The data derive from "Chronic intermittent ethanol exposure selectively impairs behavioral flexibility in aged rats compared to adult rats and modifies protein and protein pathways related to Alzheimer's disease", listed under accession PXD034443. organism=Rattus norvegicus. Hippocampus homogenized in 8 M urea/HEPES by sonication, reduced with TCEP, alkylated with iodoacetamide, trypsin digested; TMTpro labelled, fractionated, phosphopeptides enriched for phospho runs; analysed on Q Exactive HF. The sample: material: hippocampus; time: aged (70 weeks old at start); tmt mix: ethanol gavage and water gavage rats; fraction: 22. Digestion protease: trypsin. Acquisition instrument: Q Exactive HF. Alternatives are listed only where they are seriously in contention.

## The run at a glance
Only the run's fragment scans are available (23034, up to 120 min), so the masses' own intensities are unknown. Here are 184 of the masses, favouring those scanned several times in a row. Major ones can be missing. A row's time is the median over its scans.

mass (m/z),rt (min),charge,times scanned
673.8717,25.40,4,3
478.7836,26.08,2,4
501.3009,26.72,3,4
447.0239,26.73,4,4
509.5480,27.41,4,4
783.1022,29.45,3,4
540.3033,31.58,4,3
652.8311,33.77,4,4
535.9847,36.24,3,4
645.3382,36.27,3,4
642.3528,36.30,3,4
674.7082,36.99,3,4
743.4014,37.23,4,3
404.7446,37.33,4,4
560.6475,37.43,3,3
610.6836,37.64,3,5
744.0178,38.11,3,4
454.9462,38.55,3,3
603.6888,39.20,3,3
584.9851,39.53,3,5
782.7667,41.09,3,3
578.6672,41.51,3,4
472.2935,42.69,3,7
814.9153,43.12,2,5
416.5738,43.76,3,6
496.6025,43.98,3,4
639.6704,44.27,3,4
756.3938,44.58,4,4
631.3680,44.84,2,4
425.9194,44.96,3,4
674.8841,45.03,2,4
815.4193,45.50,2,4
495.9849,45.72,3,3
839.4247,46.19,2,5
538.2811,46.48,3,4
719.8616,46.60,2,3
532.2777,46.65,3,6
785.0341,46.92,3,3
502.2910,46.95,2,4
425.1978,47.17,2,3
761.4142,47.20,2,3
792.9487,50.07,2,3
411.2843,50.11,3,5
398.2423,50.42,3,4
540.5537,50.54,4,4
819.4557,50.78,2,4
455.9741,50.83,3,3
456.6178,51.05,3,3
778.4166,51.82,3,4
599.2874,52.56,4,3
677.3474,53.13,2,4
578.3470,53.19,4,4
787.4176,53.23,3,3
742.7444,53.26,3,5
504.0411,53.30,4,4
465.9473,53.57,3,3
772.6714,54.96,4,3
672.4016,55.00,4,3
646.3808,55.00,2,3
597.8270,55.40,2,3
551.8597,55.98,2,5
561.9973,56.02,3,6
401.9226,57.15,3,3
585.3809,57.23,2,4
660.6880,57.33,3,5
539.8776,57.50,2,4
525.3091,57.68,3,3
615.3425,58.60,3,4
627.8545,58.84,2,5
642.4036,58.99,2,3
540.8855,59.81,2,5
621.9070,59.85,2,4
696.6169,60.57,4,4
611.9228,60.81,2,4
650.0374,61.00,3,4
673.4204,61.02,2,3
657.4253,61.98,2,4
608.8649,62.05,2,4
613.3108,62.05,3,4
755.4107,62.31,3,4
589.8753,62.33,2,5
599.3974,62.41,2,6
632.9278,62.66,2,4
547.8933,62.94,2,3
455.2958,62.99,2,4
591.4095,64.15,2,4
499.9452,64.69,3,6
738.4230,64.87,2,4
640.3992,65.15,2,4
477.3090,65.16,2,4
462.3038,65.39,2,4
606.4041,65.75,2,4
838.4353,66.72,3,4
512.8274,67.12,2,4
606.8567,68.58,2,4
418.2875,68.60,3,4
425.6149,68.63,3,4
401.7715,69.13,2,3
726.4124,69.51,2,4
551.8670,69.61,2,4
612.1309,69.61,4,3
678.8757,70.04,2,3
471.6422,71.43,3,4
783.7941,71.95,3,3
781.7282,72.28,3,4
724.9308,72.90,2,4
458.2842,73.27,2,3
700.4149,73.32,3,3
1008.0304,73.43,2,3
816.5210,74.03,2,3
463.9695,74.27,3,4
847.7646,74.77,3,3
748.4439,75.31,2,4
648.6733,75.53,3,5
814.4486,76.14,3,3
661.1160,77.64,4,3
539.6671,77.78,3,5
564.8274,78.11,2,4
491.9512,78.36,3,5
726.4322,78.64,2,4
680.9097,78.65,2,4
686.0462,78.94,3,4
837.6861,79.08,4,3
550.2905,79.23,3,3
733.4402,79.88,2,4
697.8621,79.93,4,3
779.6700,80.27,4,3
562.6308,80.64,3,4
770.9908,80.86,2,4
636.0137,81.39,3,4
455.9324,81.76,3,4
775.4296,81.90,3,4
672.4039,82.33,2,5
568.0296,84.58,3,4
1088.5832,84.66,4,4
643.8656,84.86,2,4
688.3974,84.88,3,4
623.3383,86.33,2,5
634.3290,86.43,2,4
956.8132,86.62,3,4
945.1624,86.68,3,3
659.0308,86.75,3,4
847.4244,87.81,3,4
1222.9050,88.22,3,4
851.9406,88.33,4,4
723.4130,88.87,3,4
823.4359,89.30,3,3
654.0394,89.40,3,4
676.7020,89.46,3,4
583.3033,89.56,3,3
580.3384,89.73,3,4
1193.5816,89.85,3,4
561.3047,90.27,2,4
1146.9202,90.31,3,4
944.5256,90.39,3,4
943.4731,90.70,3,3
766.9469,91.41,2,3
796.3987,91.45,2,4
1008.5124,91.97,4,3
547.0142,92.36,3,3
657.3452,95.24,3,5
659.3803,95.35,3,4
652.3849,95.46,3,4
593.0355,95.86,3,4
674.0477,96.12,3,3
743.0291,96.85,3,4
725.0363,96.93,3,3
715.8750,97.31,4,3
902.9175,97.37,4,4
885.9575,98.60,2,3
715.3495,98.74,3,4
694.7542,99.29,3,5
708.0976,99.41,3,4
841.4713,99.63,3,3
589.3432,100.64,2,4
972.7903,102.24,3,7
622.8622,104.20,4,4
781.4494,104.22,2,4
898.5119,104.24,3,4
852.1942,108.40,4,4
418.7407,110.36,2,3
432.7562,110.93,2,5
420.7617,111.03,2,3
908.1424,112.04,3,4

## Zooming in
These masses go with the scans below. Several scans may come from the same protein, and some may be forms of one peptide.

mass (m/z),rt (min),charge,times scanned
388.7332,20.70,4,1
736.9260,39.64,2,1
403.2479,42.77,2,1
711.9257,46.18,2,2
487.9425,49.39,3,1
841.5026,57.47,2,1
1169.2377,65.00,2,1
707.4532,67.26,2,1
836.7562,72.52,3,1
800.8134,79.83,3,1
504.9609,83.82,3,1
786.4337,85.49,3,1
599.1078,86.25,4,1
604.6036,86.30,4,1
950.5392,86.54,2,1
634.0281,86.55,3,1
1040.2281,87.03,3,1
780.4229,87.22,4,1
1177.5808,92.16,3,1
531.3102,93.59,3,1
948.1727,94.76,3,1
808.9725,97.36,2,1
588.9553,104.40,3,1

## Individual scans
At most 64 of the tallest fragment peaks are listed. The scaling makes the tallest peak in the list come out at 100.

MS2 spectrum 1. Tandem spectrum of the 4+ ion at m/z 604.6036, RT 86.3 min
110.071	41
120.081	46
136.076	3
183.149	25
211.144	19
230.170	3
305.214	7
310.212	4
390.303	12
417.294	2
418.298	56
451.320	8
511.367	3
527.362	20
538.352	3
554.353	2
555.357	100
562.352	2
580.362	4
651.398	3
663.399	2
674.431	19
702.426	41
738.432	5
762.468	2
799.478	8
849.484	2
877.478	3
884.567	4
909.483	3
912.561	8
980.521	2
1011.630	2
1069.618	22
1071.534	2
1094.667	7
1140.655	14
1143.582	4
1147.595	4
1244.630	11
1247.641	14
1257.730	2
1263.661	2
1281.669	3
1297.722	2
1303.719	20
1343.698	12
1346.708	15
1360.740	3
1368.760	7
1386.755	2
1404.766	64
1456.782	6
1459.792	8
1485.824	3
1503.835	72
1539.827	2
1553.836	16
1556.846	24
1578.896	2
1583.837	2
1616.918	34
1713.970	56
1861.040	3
Top candidate: unidentified

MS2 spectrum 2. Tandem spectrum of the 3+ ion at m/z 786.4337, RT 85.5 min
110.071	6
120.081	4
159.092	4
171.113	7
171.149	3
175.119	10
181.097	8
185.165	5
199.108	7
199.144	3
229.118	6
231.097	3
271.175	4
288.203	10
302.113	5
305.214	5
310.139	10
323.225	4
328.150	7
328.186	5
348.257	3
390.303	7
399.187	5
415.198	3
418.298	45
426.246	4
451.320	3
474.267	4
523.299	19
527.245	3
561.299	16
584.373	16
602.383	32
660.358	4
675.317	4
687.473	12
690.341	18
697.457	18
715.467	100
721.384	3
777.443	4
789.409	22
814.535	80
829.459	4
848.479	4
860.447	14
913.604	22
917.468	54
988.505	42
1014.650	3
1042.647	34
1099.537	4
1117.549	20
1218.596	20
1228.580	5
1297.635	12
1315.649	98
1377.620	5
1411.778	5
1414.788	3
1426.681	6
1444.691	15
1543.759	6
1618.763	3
Top candidate: (tmtpro)-LPSIVVEPTEAGAVESGELR, very high
From: LBH domain containing 2 (Lbhd2, A0ABK0LLT7)
Ion assignments:
y1	175.119
y2	288.203
y4	474.267
y5	561.299
y6	690.341
y7	789.409
y8	860.447
y9	917.468
y10	988.505
y11	1117.549
y12	1218.596
y13	1315.649
y14	1444.691
y15	1543.759
b1	418.298
b3	602.383
b4	715.467
b5	814.535
b6	913.604
b7	1042.647
y2-NH3	271.175
y11-H2O	1099.537
y13-H2O	1297.635
y14-H2O	1426.681
b3-H2O	584.373
b4-H2O	697.457
a1	390.303
a4	687.473
a7	1014.650
int. AV	171.113
int. VV-CO	171.149
int. PT-H2O	181.097
int. PT	199.108
int. VV	199.144
int. VE	229.118
int. TE	231.097
int. EPT-H2O	310.139
int. EPT	328.150
int. VVE	328.186
int. PTEA	399.187
int. PTEAGA	527.245
tag ion	305.214

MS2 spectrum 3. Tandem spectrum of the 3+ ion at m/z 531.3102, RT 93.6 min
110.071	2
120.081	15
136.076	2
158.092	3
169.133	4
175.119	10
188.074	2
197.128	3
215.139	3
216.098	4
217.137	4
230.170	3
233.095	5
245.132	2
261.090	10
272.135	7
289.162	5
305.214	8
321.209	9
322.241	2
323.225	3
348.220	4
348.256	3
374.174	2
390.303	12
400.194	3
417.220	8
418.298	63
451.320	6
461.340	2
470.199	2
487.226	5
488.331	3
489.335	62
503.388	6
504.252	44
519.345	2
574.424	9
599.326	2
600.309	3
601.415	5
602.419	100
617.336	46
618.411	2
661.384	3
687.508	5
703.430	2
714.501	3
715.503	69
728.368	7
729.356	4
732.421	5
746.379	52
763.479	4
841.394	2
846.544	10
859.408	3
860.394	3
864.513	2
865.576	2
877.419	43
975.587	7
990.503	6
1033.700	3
Top candidate: (tmtpro)-LALLMELSQNR, very high
From: VPS8 subunit of CORVET complex (Vps8, A0A8I5XWN5)
Ion assignments:
y1	175.119
y2	289.162
y3	417.220
y4	504.252
y5	617.336
y6	746.379
y7	877.419
y8	990.503
b1	418.298
b2	489.335
b3	602.419
b4	715.503
b5	846.544
b6	975.587
y1-NH3	158.092
y2-NH3	272.135
y3-NH3	400.194
y4-NH3	487.226
y5-H2O	599.326
y5-NH3	600.309
y6-H2O	728.368
y6-NH3	729.356
y7-H2O	859.408
y7-NH3	860.394
a1	390.303
a2	461.340
a3	574.424
a4	687.508
int. SQ	216.098
int. LM-CO	217.137
int. ME-CO	233.095
int. LM	245.132
int. ME	261.090
int. LME	374.174
tag ion	305.214

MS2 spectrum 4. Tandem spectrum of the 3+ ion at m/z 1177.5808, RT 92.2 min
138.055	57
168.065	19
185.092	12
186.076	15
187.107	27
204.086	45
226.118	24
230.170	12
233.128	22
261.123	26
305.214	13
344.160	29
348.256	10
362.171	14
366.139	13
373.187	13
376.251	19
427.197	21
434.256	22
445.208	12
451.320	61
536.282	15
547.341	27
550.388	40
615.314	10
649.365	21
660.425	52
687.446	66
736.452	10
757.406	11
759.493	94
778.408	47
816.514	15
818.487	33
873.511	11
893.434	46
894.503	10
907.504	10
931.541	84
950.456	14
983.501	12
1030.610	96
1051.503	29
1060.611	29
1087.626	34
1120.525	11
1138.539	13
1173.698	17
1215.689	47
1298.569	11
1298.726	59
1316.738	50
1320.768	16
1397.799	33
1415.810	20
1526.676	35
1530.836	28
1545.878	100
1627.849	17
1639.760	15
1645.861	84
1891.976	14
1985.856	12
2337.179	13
Top candidate: (tmtpro)-AC(cam)IEN(deam)GTSC(cam)IDIC(cam)GEPQFLELMHVK(tmtpro), very high
From: Saccharopine dehydrogenase-like oxidoreductase (Sccpdh, Q6AY30)
Ion assignments:
y1	451.320
y2	550.388
y3	687.446
y4	818.487
y6	1060.611
y7	1173.698
y8	1320.768
y10	1545.878
y13	1891.976
b1	376.251
b2	536.282
b3	649.365
b4	778.408
b5	893.434
b6	950.456
b7	1051.503
b8	1138.539
b9	1298.569
b11	1526.676
b12	1639.760
b15	1985.856
b8-H2O	1120.525
a1	348.256
int. PQF	373.187
int. PQFLE	615.314
tag ion	305.214

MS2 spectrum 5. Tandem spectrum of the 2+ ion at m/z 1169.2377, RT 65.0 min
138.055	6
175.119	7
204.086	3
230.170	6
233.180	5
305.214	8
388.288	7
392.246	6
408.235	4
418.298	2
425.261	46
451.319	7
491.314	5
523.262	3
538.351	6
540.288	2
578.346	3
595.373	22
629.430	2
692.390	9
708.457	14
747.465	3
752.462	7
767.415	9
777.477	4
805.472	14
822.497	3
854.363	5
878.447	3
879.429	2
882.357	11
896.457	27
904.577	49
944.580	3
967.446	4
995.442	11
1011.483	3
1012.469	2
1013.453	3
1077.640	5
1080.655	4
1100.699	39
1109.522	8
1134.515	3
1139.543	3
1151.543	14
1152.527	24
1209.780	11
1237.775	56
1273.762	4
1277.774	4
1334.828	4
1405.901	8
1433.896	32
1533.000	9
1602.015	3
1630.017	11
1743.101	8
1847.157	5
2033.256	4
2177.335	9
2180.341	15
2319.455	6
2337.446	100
Top candidate: (tmtpro)-SVSNLK(tmtpro)PVPVIGSK(tmtpro), very high
From: Saccharopine dehydrogenase-like oxidoreductase (Sccpdh, Q6AY30)
Ion assignments:
y1	451.319
y2	538.351
y3	595.373
y4	708.457
y6	904.577
y8	1100.699
y9	1533.000
y12	1847.157
b1	392.246
b2	491.314
b3	578.346
b4	692.390
b5	805.472
b6	1237.775
b7	1334.828
b8	1433.896
b10	1630.017
b11	1743.101
a5	777.477
a6	1209.780
a8	1405.901
a10	1602.015
int. K(tmtpro)PV	629.430
int. SNLK(tmtpro)	747.465
tag ion	305.214

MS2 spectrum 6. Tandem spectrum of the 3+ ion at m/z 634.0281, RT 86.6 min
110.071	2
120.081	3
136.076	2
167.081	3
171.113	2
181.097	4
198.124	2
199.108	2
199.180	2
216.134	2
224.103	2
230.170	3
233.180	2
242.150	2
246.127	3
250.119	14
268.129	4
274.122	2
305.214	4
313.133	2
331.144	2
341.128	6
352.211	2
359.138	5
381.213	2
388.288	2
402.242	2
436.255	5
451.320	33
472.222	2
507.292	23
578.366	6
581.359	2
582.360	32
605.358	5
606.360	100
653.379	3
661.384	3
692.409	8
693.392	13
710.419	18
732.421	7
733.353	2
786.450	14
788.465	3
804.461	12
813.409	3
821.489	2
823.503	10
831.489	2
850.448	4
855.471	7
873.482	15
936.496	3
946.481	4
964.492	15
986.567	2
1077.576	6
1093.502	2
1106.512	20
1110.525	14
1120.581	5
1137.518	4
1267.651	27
Top candidate: (tmtpro)-MAVPTC(cam)LLQMK(tmtpro), very high
From: COMM domain containing 9 (Commd9, Q3MIE7)
Ion assignments:
y1	451.320
y2	582.360
y3	710.419
y4	823.503
b1	436.255
b2	507.292
b3	606.360
b5	804.461
b6	964.492
b7	1077.576
y3-H2O	692.409
y3-NH3	693.392
b5-H2O	786.450
b6-H2O	946.481
a3	578.366
a6	936.496
int. AV	171.113
int. PT-H2O	181.097
int. PT	199.108
int. LQ	242.150
int. C(cam)L-CO	246.127
int. C(cam)L	274.122
int. PTC(cam)-H2O	341.128
int. PTC(cam)	359.138
int. PTC(cam)L	472.222
tag ion	305.214

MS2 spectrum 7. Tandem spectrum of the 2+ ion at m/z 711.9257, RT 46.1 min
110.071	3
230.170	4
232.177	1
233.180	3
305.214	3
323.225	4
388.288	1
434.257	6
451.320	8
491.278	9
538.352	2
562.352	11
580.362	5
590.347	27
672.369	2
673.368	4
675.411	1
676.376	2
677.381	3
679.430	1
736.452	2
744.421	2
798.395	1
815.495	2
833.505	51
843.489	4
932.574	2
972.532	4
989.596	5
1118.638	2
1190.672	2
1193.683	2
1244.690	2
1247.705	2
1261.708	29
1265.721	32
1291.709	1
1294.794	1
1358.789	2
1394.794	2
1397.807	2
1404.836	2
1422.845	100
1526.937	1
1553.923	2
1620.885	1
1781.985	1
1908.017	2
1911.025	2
Top candidate: (tmtpro)-EGVPGVEK(tmtpro), very high
From: AP-3 complex subunit delta-1 (Ap3d1, F7F0K5)
Ion assignments:
y1	451.320
y2	580.362
y3	679.430
y4	736.452
y5	833.505
y6	932.574
y7	989.596
b1	434.257
b2	491.278
b3	590.347
b5	744.421
b6	843.489
b7	972.532
y5-H2O	815.495
a3	562.352
parent	1422.845
tag ion	305.214

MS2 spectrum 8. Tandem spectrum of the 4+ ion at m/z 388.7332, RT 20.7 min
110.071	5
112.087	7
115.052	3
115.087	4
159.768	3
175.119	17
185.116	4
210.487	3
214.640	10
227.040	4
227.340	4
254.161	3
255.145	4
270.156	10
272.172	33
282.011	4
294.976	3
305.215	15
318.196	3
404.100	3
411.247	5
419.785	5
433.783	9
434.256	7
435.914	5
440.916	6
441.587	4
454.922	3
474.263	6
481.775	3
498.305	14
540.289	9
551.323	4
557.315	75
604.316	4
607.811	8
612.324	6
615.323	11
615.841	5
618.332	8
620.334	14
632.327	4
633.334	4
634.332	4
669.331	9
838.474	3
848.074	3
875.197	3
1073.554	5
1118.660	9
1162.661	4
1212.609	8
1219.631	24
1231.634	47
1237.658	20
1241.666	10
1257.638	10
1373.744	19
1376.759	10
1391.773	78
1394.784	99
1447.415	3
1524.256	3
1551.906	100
Top candidate: (tmtpro)-EK(tmtpro)EERPR, very high
From: AP-3 complex subunit delta-1 (Ap3d1, F7F0K5)
Ion assignments:
y1	175.119
y2	272.172
y3 2+	214.640
y4	557.315
y6	1118.660
b1	434.256
b2 2+	433.783
b3 2+	498.305
y2-H2O	254.161
y2-NH3	255.145
y3-NH3	411.247
y4-NH3	540.289
y4-H2O 2+	270.156
y5-NH3	669.331
y6-NH3 2+	551.323
parent	1551.906
R-NH3 immonium	112.087
tag ion	305.215

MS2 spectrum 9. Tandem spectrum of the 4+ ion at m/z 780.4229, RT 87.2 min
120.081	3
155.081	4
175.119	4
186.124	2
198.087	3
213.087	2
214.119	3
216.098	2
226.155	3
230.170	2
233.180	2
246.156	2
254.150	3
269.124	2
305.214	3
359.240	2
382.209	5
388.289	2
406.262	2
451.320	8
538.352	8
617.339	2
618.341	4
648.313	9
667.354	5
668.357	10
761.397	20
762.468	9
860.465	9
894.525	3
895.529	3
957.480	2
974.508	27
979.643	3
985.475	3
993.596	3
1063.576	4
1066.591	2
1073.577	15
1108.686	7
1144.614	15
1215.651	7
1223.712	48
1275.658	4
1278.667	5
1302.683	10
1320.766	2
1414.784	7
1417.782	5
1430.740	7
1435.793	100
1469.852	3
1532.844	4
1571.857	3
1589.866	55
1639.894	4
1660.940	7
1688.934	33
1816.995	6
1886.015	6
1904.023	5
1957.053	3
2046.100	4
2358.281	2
Top candidate: (tmtpro)-EK(tmtpro)LEDPDPGVQSAAVNVIC(cam)ELAR, very high
From: AP-3 complex subunit delta-1 (Ap3d1, F7F0K5)
Ion assignments:
y1	175.119
y2	246.156
y3	359.240
y5	648.313
y6	761.397
y7	860.465
y8	974.508
y9	1073.577
y10	1144.614
y11	1215.651
y12	1302.683
y13	1430.740
b3	979.643
b4	1108.686
b5	1223.712
b6	1320.766
b7	1435.793
b8	1532.844
b9	1589.866
b10	1688.934
b11	1816.995
b12	1904.023
b14	2046.100
b17	2358.281
y8-NH3	957.480
b7-H2O	1417.782
b9-H2O	1571.857
b12-H2O	1886.015
b13-H2O	1957.053
a1	406.262
a10	1660.940
int. PG	155.081
int. VN-CO	186.124
int. QS-H2O	198.087
int. DP	213.087
int. VN	214.119
int. QS	216.098
int. PGV	254.150
int. PGVQ	382.209
tag ion	305.214

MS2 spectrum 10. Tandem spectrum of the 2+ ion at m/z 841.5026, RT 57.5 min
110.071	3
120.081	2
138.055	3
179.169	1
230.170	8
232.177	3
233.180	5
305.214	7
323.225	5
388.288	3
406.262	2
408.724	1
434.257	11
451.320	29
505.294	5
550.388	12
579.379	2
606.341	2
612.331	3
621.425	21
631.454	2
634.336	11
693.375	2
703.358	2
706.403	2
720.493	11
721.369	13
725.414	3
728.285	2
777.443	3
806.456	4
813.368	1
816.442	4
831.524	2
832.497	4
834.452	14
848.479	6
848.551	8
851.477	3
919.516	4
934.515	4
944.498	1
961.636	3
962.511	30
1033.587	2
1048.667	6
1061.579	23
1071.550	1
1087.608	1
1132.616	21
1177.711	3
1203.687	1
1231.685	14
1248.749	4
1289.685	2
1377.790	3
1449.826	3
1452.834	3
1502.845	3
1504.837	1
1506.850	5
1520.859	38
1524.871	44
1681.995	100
Top candidate: (tmtpro)-EAESLQVAVK(tmtpro), very high
From: Rho guanine nucleotide exchange factor 28 (Arhgef28, P0C6P5)
Ion assignments:
y1	451.320
y2	550.388
y3	621.425
y4	720.493
y5	848.551
y6	961.636
y7	1048.667
y8	1177.711
y9	1248.749
b1	434.257
b2	505.294
b3	634.336
b4	721.369
b5	834.452
b6	962.511
b7	1061.579
b8	1132.616
b9	1231.685
y5-NH3	831.524
b4-H2O	703.358
b5-H2O	816.442
b6-H2O	944.498
a1	406.262
a3	606.341
a4	693.375
a5	806.456
a6	934.515
a7	1033.587
a9	1203.687
parent-H2O 2+	832.497
parent	1681.995
tag ion	305.214

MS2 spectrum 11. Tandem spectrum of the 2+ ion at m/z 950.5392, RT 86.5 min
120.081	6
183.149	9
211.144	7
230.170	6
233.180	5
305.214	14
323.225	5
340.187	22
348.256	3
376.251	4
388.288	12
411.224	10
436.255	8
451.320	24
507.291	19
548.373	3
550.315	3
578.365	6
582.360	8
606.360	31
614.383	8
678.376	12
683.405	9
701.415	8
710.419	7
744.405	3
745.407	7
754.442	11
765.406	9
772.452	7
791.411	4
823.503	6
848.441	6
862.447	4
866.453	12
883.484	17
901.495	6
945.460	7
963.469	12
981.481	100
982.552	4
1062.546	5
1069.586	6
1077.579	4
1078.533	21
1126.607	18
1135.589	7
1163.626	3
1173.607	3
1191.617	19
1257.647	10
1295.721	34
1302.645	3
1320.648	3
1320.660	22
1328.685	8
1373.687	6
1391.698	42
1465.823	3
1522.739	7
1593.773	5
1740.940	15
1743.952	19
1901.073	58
Same neutral mass as scan 6, in a different charge state and at about the same time. Shared peaks include scan 6's b1, b2, b3, b7, y1, y2, y3 and y4.
Top candidate: (tmtpro)-MAVPTC(cam)LLQMK(tmtpro), high
From: COMM domain containing 9 (Commd9, Q3MIE7)
Ion assignments:
y1	451.320
y2	582.360
y3	710.419
y4	823.503
b1	436.255
b2	507.291
b3	606.360
b7	1077.579
a3	578.365
tag ion	305.214

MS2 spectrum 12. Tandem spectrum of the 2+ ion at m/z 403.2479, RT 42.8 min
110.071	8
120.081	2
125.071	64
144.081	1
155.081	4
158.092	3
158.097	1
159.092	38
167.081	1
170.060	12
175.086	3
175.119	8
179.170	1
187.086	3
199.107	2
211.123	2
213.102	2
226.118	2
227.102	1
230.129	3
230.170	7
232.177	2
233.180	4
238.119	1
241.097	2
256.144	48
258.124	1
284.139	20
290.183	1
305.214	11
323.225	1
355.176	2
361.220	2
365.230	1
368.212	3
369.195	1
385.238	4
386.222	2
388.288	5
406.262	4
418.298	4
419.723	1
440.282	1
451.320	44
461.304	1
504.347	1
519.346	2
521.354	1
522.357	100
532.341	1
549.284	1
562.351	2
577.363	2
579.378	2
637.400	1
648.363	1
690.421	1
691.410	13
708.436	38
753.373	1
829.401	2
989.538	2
Top candidate: not identified

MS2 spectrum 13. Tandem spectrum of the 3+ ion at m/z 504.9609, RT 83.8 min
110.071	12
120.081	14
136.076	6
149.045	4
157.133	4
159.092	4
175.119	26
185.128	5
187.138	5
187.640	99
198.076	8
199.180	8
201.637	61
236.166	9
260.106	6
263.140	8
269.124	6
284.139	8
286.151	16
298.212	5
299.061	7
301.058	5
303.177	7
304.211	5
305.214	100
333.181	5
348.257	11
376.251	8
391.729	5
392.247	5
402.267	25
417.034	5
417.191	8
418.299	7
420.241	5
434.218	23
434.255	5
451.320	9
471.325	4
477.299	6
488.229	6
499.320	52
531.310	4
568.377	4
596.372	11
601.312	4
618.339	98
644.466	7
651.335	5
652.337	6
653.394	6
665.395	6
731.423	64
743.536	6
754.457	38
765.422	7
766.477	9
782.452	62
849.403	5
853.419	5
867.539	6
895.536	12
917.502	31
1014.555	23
Top candidate: (tmtpro)-PPPWLIAMQR, very high
From: Splicing factor 3b, subunit 2 (Predicted), isoform CRA_a (Sf3b2, A6HZ38)
Ion assignments:
y1	175.119
y2	303.177
y3	434.218
y5	618.339
y6	731.423
y7	917.502
y8	1014.555
b1	402.267
b2	499.320
b3	596.372
b4	782.452
b5	895.536
y2-NH3	286.151
y3-NH3	417.191
y4-NH3	488.229
y5-NH3	601.312
a2	471.325
a3	568.377
a4	754.457
a5	867.539
int. IA-CO	157.133
int. IA	185.128
int. MQ	260.106
int. PW	284.139
int. LIA	298.212
W immonium	159.092
tag ion	305.214

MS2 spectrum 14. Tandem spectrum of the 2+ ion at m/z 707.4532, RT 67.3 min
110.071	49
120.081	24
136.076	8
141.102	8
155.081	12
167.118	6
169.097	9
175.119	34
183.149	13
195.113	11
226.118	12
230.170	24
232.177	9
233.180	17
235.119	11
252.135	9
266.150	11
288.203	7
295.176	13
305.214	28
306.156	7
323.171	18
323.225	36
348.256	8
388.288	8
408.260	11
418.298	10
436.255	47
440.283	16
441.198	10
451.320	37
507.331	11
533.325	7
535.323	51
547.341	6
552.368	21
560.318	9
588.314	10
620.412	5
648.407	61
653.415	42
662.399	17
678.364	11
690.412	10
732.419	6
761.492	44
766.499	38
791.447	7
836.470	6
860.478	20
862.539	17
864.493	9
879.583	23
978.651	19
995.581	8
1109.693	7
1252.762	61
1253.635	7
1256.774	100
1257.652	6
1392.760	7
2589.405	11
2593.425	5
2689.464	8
Top candidate: (tmtpro)-MVLITTK(tmtpro), high / (tmtpro)-MVIITTK(tmtpro), very low
From: Coatomer subunit delta (Arcn1, Q66H80)
Ion assignments for the first candidate:
y1	451.320
y2	552.368
y3	653.415
y4	766.499
y5	879.583
y6	978.651
b1	436.255
b2	535.323
b3	648.407
b4	761.492
b5	862.539
a1	408.260
a2	507.331
a3	620.412
tag ion	305.214

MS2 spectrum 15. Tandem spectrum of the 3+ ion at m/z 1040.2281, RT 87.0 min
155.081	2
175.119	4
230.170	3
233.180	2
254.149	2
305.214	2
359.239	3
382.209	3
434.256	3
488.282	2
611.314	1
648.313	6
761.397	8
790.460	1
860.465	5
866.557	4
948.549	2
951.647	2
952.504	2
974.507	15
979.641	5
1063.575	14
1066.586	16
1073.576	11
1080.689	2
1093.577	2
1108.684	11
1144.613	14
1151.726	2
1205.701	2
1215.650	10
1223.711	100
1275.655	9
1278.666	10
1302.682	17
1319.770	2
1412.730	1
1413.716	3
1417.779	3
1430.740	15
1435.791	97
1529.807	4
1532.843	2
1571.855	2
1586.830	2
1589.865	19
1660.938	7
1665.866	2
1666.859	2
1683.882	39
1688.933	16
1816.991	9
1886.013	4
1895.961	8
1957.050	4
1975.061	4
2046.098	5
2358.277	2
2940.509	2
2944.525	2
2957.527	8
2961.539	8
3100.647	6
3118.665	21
The same neutral mass as scan 9, in a different charge state and at about the same time. Shared peaks include scan 9's y6, y7, y8, y9, y10, y11, y12 and y13.
Top candidate: (tmtpro)-EK(tmtpro)LEDPDPGVQSAAVNVIC(cam)ELAR, very high
From: AP-3 complex subunit delta-1 (Ap3d1, F7F0K5)
Ion assignments:
y1	175.119
y3	359.239
y4	488.282
y5	648.313
y6	761.397
y7	860.465
y8	974.507
y9	1073.576
y10	1144.613
y11	1215.650
y12	1302.682
y13	1430.740
y14	1529.807
y15	1586.830
y16	1683.882
y18	1895.961
b1	434.256
b2	866.557
b3	979.641
b4	1108.684
b5	1223.711
b7	1435.791
b8	1532.843
b9	1589.865
b10	1688.933
b11	1816.991
b13	1975.061
b14	2046.098
b17	2358.277
y13-H2O	1412.730
y13-NH3	1413.716
y16-H2O	1665.866
y16-NH3	1666.859
b5-H2O	1205.701
b7-H2O	1417.779
b9-H2O	1571.855
b12-H2O	1886.013
b13-H2O	1957.050
a3	951.647
a4	1080.689
a10	1660.938
parent	3118.665
int. PG	155.081
int. PGV	254.149
int. PGVQ	382.209
int. K(tmtpro)LED	790.460
tag ion	305.214

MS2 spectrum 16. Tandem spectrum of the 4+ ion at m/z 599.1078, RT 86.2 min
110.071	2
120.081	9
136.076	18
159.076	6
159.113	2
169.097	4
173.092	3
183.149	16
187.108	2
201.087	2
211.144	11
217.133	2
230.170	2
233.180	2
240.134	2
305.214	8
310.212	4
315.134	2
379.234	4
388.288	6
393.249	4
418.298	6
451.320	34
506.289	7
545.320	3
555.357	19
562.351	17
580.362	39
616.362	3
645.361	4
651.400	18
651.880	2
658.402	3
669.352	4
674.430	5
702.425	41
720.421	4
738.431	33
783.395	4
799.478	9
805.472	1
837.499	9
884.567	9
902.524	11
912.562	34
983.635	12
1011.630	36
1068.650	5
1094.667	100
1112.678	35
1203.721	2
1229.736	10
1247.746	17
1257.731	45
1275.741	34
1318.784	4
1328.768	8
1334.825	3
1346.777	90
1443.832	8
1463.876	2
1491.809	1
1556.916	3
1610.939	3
Top candidate: (tmtpro)-IHFPLVTYAPIVSAEK(tmtpro), very high
From: Tubulin alpha-8 chain (Tuba8, Q6AY56)
Ion assignments:
y1	451.320
y2	580.362
y3	651.400
y4	738.431
y5	837.499
b1	418.298
b2	555.357
b3	702.425
b4	799.478
b5	912.562
b6	1011.630
b7	1112.678
b8	1275.741
b9	1346.777
b10	1443.832
b11	1556.916
y2-H2O	562.351
y4-H2O	720.421
b7-H2O	1094.667
b8-H2O	1257.731
b9-H2O	1328.768
a3	674.430
a5	884.567
a6	983.635
a8	1247.746
a9	1318.784
int. SA	159.076
int. VS-CO	159.113
int. AP	169.097
int. AE-CO	173.092
int. PL-CO	183.149
int. VS	187.108
int. AE	201.087
int. PL	211.144
int. PLV	310.212
int. PLVTYA	645.361
H immonium	110.071
F immonium	120.081
Y immonium	136.076
tag ion	305.214

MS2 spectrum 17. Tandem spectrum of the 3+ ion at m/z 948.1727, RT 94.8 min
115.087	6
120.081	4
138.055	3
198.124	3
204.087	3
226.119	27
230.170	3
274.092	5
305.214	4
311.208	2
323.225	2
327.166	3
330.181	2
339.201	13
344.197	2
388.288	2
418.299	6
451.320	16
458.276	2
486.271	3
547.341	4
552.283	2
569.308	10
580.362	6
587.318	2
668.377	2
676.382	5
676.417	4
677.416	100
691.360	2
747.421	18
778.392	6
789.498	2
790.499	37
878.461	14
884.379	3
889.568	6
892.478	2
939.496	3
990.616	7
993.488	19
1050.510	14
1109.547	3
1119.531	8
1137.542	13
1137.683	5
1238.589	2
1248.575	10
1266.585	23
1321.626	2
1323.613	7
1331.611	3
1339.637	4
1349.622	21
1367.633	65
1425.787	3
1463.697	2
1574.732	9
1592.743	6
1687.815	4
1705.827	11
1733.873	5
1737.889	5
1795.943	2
Top candidate: (tmtpro)-IEEAMDGSETPQLFTVLPEK(tmtpro), very high
From: Splicing factor 3b, subunit 2 (Predicted), isoform CRA_a (Sf3b2, A6HZ38)
Ion assignments:
y1	451.320
y2	580.362
y3	677.416
y4	790.499
y5	889.568
y6	990.616
y7	1137.683
b1	418.299
b2	547.341
b3	676.382
b4	747.421
b5	878.461
b6	993.488
b7	1050.510
b8	1137.542
b9	1266.585
b10	1367.633
b12	1592.743
b13	1705.827
b8-H2O	1119.531
b9-H2O	1248.575
b10-H2O	1349.622
b12-H2O	1574.732
b13-H2O	1687.815
a8	1109.547
a9	1238.589
a10	1339.637
int. PQ-CO	198.124
int. PQ	226.119
int. TPQ	327.166
int. PQL	339.201
int. PQLF	486.271
int. PQLFT	587.318
F immonium	120.081
tag ion	305.214

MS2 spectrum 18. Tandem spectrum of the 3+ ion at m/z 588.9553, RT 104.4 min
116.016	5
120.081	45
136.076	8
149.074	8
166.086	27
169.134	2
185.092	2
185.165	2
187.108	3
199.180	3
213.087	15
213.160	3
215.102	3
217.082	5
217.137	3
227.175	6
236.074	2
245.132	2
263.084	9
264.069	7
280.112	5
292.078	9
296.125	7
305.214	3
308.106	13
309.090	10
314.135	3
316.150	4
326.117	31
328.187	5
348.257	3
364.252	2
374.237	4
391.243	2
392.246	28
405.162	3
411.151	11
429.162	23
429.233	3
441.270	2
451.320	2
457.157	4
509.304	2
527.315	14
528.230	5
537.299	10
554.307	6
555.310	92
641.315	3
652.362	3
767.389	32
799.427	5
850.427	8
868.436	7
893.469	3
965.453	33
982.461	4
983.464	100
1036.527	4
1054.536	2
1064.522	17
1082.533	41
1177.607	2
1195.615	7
Top candidate: unknown

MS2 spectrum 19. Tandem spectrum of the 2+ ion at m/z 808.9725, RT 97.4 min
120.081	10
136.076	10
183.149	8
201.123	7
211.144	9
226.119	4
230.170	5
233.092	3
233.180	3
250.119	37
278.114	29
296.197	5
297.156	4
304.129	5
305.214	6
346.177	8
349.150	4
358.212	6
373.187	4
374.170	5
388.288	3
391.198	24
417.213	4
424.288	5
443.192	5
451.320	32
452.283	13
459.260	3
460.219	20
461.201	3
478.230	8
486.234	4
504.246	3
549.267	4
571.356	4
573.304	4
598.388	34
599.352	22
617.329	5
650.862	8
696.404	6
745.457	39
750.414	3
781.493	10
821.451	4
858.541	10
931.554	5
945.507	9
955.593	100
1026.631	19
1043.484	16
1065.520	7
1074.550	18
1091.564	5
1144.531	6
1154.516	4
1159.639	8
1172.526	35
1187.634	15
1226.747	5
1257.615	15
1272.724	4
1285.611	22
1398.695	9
Top candidate: NYLSLAPLFFK(tmtpro), very high
From: AP-3 complex subunit delta-1 (Ap3d1, F7F0K5)
Ion assignments:
y1	451.320
y2	598.388
y3	745.457
y4	858.541
y5	955.593
y6	1026.631
y8	1226.747
b2	278.114
b3	391.198
b4	478.230
b3-H2O	373.187
b3-NH3	374.170
b4-H2O	460.219
b4-NH3	461.201
b5-H2O	573.304
a2	250.119
int. PL-CO	183.149
int. LS	201.123
int. PL	211.144
int. PLF	358.212
F immonium	120.081
Y immonium	136.076
tag ion	305.214

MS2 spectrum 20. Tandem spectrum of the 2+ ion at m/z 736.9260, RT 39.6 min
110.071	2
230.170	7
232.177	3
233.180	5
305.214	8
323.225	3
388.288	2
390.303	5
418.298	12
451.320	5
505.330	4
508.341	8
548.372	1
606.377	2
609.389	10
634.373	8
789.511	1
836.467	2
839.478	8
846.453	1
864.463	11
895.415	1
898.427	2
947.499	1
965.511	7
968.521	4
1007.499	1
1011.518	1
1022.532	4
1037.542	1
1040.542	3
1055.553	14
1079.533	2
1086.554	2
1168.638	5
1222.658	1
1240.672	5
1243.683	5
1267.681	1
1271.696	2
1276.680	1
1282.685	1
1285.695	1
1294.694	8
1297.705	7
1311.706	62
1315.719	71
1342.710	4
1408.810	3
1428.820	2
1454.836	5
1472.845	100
Top candidate: (tmtpro)-LSETETGK(tmtpro), very high
From: D-aminoacyl-tRNA deacylase 2 (Dtd2, A6HBI1)
Ion assignments:
y1	451.320
y2	508.341
y3	609.389
y5	839.478
y6	968.521
y7	1055.553
b1	418.298
b2	505.330
b3	634.373
b5	864.463
b6	965.511
b7	1022.532
y7-H2O	1037.542
b5-H2O	846.453
b6-H2O	947.499
a1	390.303
a3	606.377
a5	836.467
parent	1472.845
tag ion	305.214

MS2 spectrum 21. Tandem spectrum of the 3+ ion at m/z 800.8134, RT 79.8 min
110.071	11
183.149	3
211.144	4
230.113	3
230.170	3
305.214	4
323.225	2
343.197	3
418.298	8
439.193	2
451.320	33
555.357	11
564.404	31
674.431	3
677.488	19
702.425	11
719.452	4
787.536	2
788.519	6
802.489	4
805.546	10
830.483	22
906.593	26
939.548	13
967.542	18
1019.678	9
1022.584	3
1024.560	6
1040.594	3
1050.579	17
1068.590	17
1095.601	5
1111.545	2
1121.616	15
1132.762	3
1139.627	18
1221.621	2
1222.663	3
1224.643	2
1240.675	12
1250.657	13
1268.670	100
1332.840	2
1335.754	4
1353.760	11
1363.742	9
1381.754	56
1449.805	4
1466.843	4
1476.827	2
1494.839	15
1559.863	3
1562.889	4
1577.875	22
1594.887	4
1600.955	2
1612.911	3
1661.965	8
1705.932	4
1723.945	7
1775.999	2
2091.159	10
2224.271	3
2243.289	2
Top candidate: (tmtpro)-IHFQHTAELITQLIK(tmtpro), very high
From: A-type potassium channel modulatory protein DPP6 (Dpp6, P46101)
Ion assignments:
y1	451.320
y2	564.404
y3	677.488
y4	805.546
y5	906.593
y6	1019.678
y7	1132.762
y9	1332.840
b1	418.298
b2	555.357
b3	702.425
b4	830.483
b5	967.542
b6	1068.590
b7	1139.627
b8	1268.670
b9	1381.754
b10	1494.839
b12	1723.945
y4-H2O	787.536
y4-NH3	788.519
b6-H2O	1050.579
b7-H2O	1121.616
b8-H2O	1250.657
b9-H2O	1363.742
b10-H2O	1476.827
b11-H2O	1577.875
b12-H2O	1705.932
a3	674.431
a4	802.489
a5	939.548
a6	1040.594
a8	1240.675
a9	1353.760
a10	1466.843
int. TQ	230.113
int. ITQ	343.197
int. HTAE	439.193
H immonium	110.071
tag ion	305.214

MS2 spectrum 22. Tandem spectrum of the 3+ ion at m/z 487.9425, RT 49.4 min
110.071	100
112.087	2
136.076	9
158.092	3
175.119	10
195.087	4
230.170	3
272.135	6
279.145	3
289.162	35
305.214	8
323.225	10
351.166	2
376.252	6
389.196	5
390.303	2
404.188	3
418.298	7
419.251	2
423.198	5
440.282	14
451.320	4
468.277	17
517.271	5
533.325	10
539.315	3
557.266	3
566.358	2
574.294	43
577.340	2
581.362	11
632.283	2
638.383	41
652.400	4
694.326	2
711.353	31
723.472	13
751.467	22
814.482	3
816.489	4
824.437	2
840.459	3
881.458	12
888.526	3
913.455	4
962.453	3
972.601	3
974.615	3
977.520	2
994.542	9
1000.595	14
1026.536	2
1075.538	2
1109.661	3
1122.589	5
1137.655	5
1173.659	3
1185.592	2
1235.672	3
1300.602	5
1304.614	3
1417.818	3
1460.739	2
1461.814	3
Top candidate: (tmtpro)-YLGLHGLDNR, very high
From: A-type potassium channel modulatory protein DPP6 (Dpp6, P46101)
Ion assignments:
y1	175.119
y2	289.162
y3	404.188
y4	517.271
y5	574.294
y6	711.353
y7	824.437
y8	881.458
y9	994.542
b1	468.277
b2	581.362
b3	638.383
b4	751.467
b5	888.526
b8	1173.659
y1-NH3	158.092
y2-NH3	272.135
y5-NH3	557.266
y6-NH3	694.326
y9-NH3	977.520
a1	440.282
a4	723.472
parent	1461.814
int. HG	195.087
int. HGLD	423.198
H immonium	110.071
R-NH3 immonium	112.087
Y immonium	136.076
tag ion	305.214

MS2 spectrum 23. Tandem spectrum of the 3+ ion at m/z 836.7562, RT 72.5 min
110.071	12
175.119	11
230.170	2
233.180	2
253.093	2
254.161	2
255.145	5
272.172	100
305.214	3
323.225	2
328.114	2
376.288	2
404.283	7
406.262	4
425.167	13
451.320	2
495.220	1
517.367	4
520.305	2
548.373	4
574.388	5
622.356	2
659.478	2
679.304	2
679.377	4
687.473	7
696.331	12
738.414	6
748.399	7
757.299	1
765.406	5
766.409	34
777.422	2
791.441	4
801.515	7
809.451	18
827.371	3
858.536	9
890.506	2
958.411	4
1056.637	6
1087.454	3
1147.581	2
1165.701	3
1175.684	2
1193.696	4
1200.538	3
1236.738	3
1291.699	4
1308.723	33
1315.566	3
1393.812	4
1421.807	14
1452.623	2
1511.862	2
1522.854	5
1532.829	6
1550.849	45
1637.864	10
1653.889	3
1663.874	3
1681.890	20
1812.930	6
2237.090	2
Top candidate: (tmtpro)-VIGLNGPTHDLEMMPPDDPR, very high
From: A-type potassium channel modulatory protein DPP6 (Dpp6, P46101)
Ion assignments:
y1	175.119
y2	272.172
y6	696.331
y7	827.371
y8	958.411
y9	1087.454
y10	1200.538
y11	1315.566
y12	1452.623
b1	404.283
b2	517.367
b3	574.388
b4	687.473
b5	801.515
b6	858.536
b8	1056.637
b9	1193.696
b10	1308.723
b11	1421.807
b12	1550.849
b13	1681.890
b14	1812.930
b18	2237.090
y2-H2O	254.161
y2-NH3	255.145
y6-NH3	679.304
b9-H2O	1175.684
b10-NH3	1291.699
b12-H2O	1532.829
b13-H2O	1663.874
a1	376.288
a4	659.478
a9	1165.701
a11	1393.812
a12	1522.854
a13	1653.889
int. HD	253.093
int. PDD	328.114
int. PPDD	425.167
int. HDLE	495.220
H immonium	110.071
tag ion	305.214

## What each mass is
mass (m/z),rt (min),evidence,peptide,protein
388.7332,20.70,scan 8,(tmtpro)-EK(tmtpro)EERPR,Ap3d1
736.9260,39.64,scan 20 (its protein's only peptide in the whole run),(tmtpro)-LSETETGK(tmtpro),Dtd2 (rests on one peptide)
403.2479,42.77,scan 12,not assigned,-
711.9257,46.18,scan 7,(tmtpro)-EGVPGVEK(tmtpro),Ap3d1
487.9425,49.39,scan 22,(tmtpro)-YLGLHGLDNR,Dpp6
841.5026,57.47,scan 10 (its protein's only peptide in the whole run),(tmtpro)-EAESLQVAVK(tmtpro),Arhgef28 (rests on one peptide)
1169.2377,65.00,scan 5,(tmtpro)-SVSNLK(tmtpro)PVPVIGSK(tmtpro),Sccpdh
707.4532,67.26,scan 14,(tmtpro)-MVLITTK(tmtpro),Arcn1
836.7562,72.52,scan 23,(tmtpro)-VIGLNGPTHDLEMMPPDDPR,Dpp6
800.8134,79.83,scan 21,(tmtpro)-IHFQHTAELITQLIK(tmtpro),Dpp6
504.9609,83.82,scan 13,(tmtpro)-PPPWLIAMQR,Sf3b2
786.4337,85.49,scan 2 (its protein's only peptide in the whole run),(tmtpro)-LPSIVVEPTEAGAVESGELR,Lbhd2 (rests on one peptide)
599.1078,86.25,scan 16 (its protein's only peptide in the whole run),(tmtpro)-IHFPLVTYAPIVSAEK(tmtpro),Tuba8 (rests on one peptide)
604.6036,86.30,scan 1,not assigned,-
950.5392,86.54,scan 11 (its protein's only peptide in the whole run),(tmtpro)-MAVPTC(cam)LLQMK(tmtpro),Commd9 (rests on one peptide)
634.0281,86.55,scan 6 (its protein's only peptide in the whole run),(tmtpro)-MAVPTC(cam)LLQMK(tmtpro),Commd9 (rests on one peptide)
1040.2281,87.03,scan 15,(tmtpro)-EK(tmtpro)LEDPDPGVQSAAVNVIC(cam)ELAR,Ap3d1
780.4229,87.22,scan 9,(tmtpro)-EK(tmtpro)LEDPDPGVQSAAVNVIC(cam)ELAR,Ap3d1
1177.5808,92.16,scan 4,(tmtpro)-AC(cam)IEN(deam)GTSC(cam)IDIC(cam)GEPQFLELMHVK(tmtpro),Sccpdh
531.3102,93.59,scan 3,(tmtpro)-LALLMELSQNR,Vps8
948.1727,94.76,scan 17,(tmtpro)-IEEAMDGSETPQLFTVLPEK(tmtpro),Sf3b2
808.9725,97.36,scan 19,NYLSLAPLFFK(tmtpro),Ap3d1
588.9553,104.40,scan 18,not assigned,-

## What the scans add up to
- Scans 4 and 5: 2 peptides of Saccharopine dehydrogenase-like oxidoreductase (Sccpdh, Q6AY30). These scans cover residues 112-136 and 215-228 of its 429 residues.
- Scans 7, 8, 9, 15 and 19: 4 peptides of AP-3 complex subunit delta-1 (Ap3d1, F7F0K5). These scans cover residues 190-212, 217-227, 829-836 and 932-938 of its 1204 residues.
- Scans 13 and 17: 2 peptides of Splicing factor 3b, subunit 2 (Predicted), isoform CRA_a (Sf3b2, A6HZ38). These scans cover residues 612-621 and 754-773 of its 878 residues.
- Scans 21, 22 and 23: 3 peptides of A-type potassium channel modulatory protein DPP6 (Dpp6, P46101). These scans cover residues 352-371, 750-759 and 789-803 of its 859 residues.